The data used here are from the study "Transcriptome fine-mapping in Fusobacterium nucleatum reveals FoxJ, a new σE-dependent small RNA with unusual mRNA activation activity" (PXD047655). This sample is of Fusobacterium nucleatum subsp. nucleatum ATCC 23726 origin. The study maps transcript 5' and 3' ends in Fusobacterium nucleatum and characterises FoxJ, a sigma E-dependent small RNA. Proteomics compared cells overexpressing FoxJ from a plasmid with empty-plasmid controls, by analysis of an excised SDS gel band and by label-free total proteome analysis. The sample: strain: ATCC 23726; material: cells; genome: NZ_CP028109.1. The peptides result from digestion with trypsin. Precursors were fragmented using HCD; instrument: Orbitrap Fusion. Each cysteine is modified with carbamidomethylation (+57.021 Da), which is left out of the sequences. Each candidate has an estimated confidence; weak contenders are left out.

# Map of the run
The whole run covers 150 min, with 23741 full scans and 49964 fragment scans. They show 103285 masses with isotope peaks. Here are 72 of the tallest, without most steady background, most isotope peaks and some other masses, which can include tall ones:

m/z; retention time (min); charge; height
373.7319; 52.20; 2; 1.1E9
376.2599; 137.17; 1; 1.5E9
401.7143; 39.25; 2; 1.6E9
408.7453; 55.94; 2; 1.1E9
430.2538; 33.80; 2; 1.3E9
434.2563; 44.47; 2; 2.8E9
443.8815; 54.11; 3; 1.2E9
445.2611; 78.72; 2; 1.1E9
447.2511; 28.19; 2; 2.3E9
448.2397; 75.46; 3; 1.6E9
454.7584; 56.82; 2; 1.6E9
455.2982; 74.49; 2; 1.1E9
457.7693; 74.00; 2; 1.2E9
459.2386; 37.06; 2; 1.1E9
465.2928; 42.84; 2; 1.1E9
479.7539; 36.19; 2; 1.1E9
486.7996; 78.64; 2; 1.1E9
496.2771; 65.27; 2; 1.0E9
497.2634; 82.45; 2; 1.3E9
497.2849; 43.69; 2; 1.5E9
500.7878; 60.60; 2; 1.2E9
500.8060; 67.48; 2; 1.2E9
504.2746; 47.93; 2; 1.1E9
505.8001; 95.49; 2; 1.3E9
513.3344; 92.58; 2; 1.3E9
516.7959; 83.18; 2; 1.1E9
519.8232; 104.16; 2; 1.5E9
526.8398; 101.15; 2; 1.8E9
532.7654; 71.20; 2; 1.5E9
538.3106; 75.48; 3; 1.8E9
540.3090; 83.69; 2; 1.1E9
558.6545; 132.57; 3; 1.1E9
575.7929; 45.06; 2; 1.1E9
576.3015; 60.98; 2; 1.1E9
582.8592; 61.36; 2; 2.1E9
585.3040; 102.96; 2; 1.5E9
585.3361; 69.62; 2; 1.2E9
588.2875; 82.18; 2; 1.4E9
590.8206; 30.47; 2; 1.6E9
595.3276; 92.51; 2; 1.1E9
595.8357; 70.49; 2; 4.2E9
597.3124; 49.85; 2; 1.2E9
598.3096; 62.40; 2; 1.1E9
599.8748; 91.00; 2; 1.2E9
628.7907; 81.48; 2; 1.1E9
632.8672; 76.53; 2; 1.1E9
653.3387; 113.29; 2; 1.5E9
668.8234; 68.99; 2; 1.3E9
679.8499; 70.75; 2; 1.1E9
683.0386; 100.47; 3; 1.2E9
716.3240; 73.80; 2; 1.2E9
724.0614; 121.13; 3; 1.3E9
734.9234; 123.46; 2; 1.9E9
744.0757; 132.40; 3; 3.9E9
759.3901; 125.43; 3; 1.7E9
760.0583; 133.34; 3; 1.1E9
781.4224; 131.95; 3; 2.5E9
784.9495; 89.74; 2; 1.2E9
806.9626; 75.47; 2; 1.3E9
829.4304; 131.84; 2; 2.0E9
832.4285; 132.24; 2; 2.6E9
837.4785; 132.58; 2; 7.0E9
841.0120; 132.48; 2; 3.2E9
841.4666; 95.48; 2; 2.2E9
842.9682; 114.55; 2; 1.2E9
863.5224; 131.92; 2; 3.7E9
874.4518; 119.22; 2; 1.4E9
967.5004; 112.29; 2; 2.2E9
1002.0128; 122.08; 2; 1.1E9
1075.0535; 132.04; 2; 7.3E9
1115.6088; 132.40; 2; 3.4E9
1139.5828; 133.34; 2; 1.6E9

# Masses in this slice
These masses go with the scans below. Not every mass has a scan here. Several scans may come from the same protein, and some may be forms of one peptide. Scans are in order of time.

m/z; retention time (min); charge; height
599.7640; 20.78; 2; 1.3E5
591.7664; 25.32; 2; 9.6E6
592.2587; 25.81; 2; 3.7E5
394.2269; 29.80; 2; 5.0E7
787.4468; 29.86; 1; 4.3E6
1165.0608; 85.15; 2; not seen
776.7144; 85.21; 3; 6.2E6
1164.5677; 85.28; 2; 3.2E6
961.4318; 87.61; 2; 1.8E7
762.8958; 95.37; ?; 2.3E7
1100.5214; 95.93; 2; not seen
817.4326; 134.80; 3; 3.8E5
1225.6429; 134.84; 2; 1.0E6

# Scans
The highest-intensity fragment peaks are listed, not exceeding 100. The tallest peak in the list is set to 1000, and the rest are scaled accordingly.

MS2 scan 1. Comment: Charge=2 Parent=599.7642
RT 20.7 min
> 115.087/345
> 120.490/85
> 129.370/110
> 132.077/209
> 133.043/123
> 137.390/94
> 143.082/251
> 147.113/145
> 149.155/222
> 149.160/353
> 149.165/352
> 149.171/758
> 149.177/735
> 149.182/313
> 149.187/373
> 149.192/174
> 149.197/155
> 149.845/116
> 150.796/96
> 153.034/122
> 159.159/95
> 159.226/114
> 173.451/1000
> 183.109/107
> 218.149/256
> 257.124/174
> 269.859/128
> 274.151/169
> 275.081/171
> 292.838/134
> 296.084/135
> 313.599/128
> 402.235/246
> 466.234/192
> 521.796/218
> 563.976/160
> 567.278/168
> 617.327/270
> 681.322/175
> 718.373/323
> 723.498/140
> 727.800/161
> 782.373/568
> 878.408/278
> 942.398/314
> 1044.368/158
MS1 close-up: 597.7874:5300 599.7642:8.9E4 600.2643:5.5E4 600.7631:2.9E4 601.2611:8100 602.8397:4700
Interpretation: AANCTNTTM(ox)AK 99%
From: Ribose-5-phosphate isomerase B (rpiB, D5RCQ0)
Annotated peaks: a2 (115.087); C(cam) immonium (133.043); b2 (143.082); y1 (147.113); y2 (218.149); b3 (257.124); y4-CH4SO (402.235); y4 (466.234); y5 (567.278); y6-CH4SO (617.327); y6 (681.322); y7-CH4SO (718.373); y7 (782.373); y8-CH4SO (878.408); y8 (942.398)

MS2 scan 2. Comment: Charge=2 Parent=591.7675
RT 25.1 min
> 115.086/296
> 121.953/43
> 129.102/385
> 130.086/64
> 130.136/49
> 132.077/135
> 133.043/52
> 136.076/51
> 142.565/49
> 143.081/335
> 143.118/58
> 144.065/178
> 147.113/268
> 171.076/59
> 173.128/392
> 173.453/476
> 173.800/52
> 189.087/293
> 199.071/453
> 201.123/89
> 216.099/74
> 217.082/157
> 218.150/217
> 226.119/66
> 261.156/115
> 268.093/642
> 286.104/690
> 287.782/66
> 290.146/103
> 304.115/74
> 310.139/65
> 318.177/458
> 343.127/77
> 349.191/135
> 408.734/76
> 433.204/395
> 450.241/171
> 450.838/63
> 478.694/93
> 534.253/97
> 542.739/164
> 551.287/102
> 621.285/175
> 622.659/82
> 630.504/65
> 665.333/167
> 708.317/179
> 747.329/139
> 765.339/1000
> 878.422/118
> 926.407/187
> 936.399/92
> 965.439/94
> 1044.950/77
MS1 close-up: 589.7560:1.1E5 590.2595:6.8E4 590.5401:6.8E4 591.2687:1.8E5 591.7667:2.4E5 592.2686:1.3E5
Compared with scan 1, this peptide measures about 15.99 Da lighter. The peaks in common include scan 1's b2, y1 and y2. Shifted by that mass: scan 1's y4 to 450.241, y5 to 551.287, y6 to 665.333, y8 to 926.407.
Interpretation: AANCTNTTMAK 99%
From: Ribose-5-phosphate isomerase B (rpiB, D5RCQ0)
Annotated peaks: a2 (115.086); y1-H2O (129.102); y1-NH3 (130.086); C(cam) immonium (133.043); b2 (143.081); y1 (147.113); y2-NH3 (201.123); y2 (218.150); y3 (349.191); y4 (450.241); y5 (551.287); y6 (665.333); y8 (926.407)

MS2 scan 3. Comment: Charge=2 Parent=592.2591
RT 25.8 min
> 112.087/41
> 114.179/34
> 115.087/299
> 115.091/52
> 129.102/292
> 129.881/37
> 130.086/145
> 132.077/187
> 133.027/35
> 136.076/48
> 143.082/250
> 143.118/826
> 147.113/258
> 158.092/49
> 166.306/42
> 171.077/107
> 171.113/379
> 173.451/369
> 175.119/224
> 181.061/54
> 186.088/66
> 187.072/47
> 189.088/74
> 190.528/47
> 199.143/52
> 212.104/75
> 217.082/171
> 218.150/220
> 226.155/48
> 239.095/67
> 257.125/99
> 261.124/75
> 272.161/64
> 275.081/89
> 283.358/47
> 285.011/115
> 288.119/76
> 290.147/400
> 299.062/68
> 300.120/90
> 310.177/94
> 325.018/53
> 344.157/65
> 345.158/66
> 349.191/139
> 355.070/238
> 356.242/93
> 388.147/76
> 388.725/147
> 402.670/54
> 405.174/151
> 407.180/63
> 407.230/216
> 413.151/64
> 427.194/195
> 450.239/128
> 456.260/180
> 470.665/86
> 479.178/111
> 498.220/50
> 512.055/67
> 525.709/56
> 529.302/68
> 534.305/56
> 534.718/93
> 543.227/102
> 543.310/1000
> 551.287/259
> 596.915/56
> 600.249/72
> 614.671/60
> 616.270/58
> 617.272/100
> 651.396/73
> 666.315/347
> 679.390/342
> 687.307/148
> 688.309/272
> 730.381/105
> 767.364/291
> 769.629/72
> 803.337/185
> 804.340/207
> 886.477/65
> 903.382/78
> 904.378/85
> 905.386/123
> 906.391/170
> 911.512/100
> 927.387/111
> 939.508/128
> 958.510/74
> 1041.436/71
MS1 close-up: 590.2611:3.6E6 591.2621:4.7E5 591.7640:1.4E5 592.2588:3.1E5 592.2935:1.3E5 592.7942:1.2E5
Compared with scan 2, this peptide measures about 0.98 Da heavier. The peaks in common include scan 2's b2, y1, y2, y3, y4 and y5. Moved by the same mass: that scan's y6 to 666.315, y8 to 927.387.
Interpretation: AANCTN(deam)TTMAK 99%
From: Ribose-5-phosphate isomerase B (rpiB, D5RCQ0)
Annotated peaks: a2 (115.087); y1-H2O (129.102); y1-NH3 (130.086); b2 (143.082); y1 (147.113); y2 (218.150); b3 (257.125); y3 (349.191); y4 (450.239); y5 (551.287); y6 (666.315); y7 (767.364); y8 (927.387); y9 (1041.436)

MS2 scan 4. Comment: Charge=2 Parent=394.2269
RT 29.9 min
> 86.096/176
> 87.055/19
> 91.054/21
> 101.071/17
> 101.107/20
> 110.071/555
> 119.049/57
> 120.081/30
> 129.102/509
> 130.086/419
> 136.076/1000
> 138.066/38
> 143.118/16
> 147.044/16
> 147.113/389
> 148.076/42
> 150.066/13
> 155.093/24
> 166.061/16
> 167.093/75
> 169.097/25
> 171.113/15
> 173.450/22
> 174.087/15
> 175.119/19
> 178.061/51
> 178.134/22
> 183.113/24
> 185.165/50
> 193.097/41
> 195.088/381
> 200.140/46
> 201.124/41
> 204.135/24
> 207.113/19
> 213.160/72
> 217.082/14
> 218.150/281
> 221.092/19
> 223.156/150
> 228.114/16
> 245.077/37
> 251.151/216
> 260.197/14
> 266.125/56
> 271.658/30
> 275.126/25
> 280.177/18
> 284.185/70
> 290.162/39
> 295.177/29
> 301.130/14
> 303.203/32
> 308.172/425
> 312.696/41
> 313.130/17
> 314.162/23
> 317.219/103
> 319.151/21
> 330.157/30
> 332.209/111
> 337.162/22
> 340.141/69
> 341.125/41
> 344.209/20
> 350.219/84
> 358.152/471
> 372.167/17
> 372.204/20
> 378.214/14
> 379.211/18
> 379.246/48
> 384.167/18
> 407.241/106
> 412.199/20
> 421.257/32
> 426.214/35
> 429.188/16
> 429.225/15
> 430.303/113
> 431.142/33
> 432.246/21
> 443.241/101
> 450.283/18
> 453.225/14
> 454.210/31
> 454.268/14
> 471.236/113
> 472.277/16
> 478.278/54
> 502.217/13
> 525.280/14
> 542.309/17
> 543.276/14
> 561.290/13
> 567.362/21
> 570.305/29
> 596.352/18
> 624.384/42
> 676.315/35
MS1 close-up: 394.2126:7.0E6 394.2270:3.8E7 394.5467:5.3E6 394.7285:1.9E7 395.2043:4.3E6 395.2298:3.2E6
Interpretation: YGHLVAK 99%
From: Ribose-5-phosphate isomerase B (rpiB, D5RCQ0)
Annotated peaks: L/I immonium (86.096); K immonium (101.107); H immonium (110.071); y1-H2O (129.102); y1-NH3 (130.086); Y immonium (136.076); internal VA-CO (143.118); y1 (147.113); internal GH-CO (167.093); internal VA (171.113); internal LV-CO (185.165); a2 (193.097); internal GH (195.088); y2-H2O (200.140); y2-NH3 (201.124); internal LV (213.160); y2 (218.150); b2 (221.092); internal HL-CO (223.156); internal HL (251.151); y5^2 (284.185); internal GHL (308.172); y6^2 (312.696); y3 (317.219); a3 (330.157); b3-H2O (340.141); internal HLV (350.219); b3 (358.152); internal GHLV (407.241); internal HLVA (421.257); y4 (430.303); a4 (443.241); b4-H2O (453.225); b4 (471.236); a5 (542.309); y5 (567.362); b5 (570.305); y6 (624.384)

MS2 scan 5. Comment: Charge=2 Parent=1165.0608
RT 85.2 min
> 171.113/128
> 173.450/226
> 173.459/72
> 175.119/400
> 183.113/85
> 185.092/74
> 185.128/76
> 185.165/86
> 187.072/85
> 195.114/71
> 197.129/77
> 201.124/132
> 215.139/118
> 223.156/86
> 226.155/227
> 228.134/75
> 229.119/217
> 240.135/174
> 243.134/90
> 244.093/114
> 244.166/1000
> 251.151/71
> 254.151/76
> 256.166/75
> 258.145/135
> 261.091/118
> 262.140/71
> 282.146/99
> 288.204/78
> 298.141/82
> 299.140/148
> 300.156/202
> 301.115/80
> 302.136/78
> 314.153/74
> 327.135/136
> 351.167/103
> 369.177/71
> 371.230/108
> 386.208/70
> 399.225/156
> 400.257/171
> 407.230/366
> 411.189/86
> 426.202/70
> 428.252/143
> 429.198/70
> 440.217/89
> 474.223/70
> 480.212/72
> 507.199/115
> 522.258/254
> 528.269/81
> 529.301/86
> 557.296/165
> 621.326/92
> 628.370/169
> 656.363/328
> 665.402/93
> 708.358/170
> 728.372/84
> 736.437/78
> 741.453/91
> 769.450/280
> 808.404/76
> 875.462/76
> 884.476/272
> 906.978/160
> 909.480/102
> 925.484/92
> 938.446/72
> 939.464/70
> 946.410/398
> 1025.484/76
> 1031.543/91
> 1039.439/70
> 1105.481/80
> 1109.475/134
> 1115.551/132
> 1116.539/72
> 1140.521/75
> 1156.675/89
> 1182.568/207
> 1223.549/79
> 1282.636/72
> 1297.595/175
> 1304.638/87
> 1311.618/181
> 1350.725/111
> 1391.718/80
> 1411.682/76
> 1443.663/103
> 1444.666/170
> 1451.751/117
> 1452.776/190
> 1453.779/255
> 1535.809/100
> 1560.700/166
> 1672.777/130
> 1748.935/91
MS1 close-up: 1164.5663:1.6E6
Interpretation: KEGIEVIDFGTNSTESVDYPK as its M+1 isotope 90%
From: Ribose-5-phosphate isomerase B (rpiB, D5RCQ0)
Annotated peaks: y2-H2O (226.155); b2-H2O (240.135); y2 (244.166); b2 (258.145); internal EGI-H2O (282.146); b3-NH3 (298.141); internal EGI (300.156); internal SVD (302.136); internal GIEV (399.225); a4 (400.257); y3 (407.230); b4 (428.252); internal EGIE (429.198); y4 (522.258); a5 (529.301); b5 (557.296); y5 (621.326); a6 (628.370); b6 (656.363); y6 (708.358); a7 (741.453); b7 (769.450); b8 (884.476); y8 (938.446); y9 (1025.484); b9 (1031.543); y11-NH3 (1223.549); y12 (1297.595); y13 (1444.666); y15 (1672.777)

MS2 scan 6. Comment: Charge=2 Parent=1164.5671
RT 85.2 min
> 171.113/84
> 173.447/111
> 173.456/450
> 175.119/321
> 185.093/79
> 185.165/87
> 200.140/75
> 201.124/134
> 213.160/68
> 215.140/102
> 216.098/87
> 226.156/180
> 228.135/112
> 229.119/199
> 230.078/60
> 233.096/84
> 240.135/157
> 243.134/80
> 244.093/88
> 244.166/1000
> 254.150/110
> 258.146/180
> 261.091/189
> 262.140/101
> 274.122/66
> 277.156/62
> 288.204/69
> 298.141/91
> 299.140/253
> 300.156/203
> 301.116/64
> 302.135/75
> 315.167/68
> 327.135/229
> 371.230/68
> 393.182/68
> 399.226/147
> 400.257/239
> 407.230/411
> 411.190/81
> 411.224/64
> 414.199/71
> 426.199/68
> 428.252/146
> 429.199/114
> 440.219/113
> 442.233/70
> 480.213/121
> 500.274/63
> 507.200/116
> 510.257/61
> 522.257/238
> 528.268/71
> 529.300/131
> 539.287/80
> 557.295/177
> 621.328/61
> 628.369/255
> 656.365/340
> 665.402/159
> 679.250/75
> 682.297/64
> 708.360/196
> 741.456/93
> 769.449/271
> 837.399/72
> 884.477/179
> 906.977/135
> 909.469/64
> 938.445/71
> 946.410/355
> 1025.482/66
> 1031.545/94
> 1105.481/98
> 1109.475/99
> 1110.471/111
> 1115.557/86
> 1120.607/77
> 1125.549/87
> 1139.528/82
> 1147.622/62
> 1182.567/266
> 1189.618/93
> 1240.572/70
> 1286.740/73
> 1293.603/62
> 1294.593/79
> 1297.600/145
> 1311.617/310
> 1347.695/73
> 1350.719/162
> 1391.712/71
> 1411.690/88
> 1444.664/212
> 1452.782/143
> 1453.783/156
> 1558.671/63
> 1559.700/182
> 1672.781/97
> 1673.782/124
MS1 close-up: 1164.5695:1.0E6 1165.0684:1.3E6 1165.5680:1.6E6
Interpretation: KEGIEVIDFGTNSTESVDYPK 99%
From: Ribose-5-phosphate isomerase B (rpiB, D5RCQ0)
Annotated peaks: y2-H2O (226.156); b2-H2O (240.135); y2 (244.166); b2 (258.146); b3-NH3 (298.141); internal EGI (300.156); internal SVD (302.135); b3 (315.167); internal GIEV (399.226); a4 (400.257); y3 (407.230); b4-NH3 (411.224); b4 (428.252); internal EGIE (429.199); y4 (522.257); a5 (529.300); b5-H2O (539.287); b5 (557.295); y5 (621.328); a6 (628.369); b6 (656.365); y6 (708.360); a7 (741.456); b7 (769.449); y7 (837.399); b8 (884.477); y8 (938.445); y9 (1025.482); b9 (1031.545); y10 (1139.528); b11 (1189.618); y11 (1240.572); y12 (1297.600); y13 (1444.664); y14 (1559.700); y15 (1672.781); y15 isotope (1673.782)

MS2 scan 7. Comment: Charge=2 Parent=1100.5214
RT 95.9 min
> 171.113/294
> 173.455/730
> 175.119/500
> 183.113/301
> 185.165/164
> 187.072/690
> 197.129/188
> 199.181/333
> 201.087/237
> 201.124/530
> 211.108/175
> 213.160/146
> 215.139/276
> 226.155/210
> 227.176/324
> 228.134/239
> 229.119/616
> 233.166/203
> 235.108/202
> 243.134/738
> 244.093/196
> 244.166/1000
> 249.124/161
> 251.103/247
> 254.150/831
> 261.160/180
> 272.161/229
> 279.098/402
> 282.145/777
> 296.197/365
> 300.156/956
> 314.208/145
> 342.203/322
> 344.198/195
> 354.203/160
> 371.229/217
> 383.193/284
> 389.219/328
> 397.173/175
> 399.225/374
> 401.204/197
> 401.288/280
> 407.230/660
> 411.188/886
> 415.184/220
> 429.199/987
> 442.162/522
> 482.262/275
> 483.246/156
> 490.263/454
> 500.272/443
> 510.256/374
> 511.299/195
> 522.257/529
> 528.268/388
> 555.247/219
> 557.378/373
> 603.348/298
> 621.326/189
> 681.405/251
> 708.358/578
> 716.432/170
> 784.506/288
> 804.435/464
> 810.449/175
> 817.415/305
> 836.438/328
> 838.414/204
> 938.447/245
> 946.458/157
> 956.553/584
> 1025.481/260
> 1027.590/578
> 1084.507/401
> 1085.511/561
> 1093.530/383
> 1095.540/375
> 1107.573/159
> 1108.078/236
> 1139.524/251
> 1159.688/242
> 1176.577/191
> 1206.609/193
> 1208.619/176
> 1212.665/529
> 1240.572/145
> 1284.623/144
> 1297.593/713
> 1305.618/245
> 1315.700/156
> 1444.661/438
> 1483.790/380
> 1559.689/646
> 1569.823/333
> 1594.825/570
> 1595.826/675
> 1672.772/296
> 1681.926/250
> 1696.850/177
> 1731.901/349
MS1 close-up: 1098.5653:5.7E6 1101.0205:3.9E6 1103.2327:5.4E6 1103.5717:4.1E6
Relative to scan 6, this peptide measures about 128.09 Da lighter. Recurring here: that scan's y8, y9, y10, y11, y12, y13, y14 and y15. Shifted by that mass: scan 6's b3 to 187.072 (b2 here), b4 to 300.156 (b3 here), b5 to 429.199 (b4 here), b6 to 528.268 (b5 here).
Interpretation: EGIEVIDFGTNSTESVDYPK 99%
From: Ribose-5-phosphate isomerase B (rpiB, D5RCQ0)
Annotated peaks: b2 (187.072); y2-H2O (226.155); y2 (244.166); a3 (272.161); b3-H2O (282.145); b3 (300.156); internal IEV (342.203); y3-H2O (389.219); internal GIEV (399.225); a4 (401.204); y3 (407.230); b4-H2O (411.188); b4 (429.199); a5 (500.272); b5-H2O (510.256); y4 (522.257); b5 (528.268); y5 (621.326); y6 (708.358); y8 (938.447); y9 (1025.481); y10 (1139.524); y11 (1240.572); y12 (1297.593); y13 (1444.661); y14 (1559.689); y15 (1672.772)

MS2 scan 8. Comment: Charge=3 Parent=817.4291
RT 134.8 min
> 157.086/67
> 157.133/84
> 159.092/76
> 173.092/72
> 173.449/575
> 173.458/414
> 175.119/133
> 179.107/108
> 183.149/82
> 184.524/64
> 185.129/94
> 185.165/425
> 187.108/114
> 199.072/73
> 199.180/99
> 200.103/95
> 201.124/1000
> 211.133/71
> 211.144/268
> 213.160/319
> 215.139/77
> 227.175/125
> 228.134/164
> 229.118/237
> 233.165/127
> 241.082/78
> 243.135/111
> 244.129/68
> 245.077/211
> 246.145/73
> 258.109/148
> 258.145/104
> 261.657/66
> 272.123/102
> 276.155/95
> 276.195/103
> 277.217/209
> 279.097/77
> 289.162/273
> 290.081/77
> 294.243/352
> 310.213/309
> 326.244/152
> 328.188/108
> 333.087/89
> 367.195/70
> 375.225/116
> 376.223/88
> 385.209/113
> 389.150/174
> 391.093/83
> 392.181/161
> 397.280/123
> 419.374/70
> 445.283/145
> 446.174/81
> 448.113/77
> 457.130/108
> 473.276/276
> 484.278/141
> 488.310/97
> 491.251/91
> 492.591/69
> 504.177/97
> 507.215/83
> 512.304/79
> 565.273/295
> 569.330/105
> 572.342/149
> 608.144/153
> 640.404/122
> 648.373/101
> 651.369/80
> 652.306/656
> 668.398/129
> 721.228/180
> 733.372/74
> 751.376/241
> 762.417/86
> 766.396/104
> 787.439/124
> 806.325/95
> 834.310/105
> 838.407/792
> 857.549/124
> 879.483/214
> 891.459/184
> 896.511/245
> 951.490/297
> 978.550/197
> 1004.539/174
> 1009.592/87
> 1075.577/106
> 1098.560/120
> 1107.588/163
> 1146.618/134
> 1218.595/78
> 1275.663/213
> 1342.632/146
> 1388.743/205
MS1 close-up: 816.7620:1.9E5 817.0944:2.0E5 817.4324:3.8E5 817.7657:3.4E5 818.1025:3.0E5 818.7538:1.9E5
Interpretation: IVGDVLALDIVDEFLSVSFEGGR 99%
From: Ribose-5-phosphate isomerase B (rpiB, D5RCQ0)
Annotated peaks: y1 (175.119); a2 (185.165); b2 (213.160); internal VGD (272.123); y3 (289.162); internal DVL (328.188); b4-H2O (367.195); b4 (385.209); internal VLAL (397.280); b5 (484.278); y5 (565.273); a7 (640.404); y6 (652.306); b7 (668.398); y7 (751.376); y8 (838.407); b9 (896.511); y9 (951.490); b10 (1009.592); y10 (1098.560); y12 (1342.632)

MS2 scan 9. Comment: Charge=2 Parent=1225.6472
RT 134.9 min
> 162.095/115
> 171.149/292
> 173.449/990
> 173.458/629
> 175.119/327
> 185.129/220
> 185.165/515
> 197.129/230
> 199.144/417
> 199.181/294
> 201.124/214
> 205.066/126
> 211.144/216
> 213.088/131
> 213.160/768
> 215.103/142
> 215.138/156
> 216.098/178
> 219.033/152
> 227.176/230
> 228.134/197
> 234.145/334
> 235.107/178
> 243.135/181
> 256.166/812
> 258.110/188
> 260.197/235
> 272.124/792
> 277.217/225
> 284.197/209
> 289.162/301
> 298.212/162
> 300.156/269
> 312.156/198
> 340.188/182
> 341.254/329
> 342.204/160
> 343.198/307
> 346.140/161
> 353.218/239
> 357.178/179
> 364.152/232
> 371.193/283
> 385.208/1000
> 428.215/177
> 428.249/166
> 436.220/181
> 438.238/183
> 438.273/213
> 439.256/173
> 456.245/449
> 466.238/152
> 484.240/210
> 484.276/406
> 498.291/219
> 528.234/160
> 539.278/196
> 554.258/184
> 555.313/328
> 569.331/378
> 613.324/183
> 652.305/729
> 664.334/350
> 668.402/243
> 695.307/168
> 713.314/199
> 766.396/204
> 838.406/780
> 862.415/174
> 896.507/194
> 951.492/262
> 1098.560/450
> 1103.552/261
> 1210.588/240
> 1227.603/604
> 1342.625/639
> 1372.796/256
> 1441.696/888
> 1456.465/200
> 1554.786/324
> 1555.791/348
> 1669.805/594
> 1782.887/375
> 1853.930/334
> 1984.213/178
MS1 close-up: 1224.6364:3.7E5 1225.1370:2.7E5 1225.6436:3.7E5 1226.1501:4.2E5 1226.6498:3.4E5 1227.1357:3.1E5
The same neutral mass as scan 8, at another charge and at about the same time. Recurring here: that scan's b9, y1, y3, y6, y8, y9, y10 and y12.
Interpretation: IVGDVLALDIVDEFLSVSFEGGR 90%; IVGDVLALDIVDEFLVSSFEGGR 5%
Another sequence also explains some of the peaks.
From: Ribose-5-phosphate isomerase B (rpiB, D5RCQ0)
Annotated peaks (first sequence): y1 (175.119); a2 (185.165); b2 (213.160); internal VGD (272.124); internal VLA (284.197); y3 (289.162); internal LAL (298.212); internal ALD (300.156); internal LDI (342.204); internal SFE-H2O (346.140); internal SFE (364.152); internal VGDV (371.193); b4 (385.208); b5 (484.276); y6 (652.305); b7 (668.402); y8 (838.406); b9 (896.507); y9 (951.492); y10 (1098.560); y11 (1227.603); y12 (1342.625); y13 (1441.696); y14 (1554.786); y14 isotope (1555.791); y15 (1669.805); y16 (1782.887); y17 (1853.930)

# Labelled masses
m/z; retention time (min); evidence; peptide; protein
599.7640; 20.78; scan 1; AANCTNTTM(ox)AK; rpiB
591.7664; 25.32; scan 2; AANCTNTTMAK; rpiB
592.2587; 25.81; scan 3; AANCTN(deam)TTMAK; rpiB
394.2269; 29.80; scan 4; YGHLVAK; rpiB
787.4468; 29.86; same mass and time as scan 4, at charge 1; YGHLVAK; rpiB
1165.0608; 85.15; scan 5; KEGIEVIDFGTNSTESVDYPK as its M+1 isotope; rpiB
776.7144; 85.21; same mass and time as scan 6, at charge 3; KEGIEVIDFGTNSTESVDYPK; rpiB
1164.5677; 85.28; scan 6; KEGIEVIDFGTNSTESVDYPK; rpiB
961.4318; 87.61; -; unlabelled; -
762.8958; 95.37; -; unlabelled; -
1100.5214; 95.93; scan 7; EGIEVIDFGTNSTESVDYPK; rpiB
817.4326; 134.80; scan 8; IVGDVLALDIVDEFLSVSFEGGR; rpiB
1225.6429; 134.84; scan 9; IVGDVLALDIVDEFLSVSFEGGR; rpiB

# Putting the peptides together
- Scans 1, 2, 3, 4, 5, 6, 7, 8 and 9: 5 peptides of Ribose-5-phosphate isomerase B (rpiB, D5RCQ0). These scans cover residues 25-52, 84-94 and 111-133 of its 149 residues.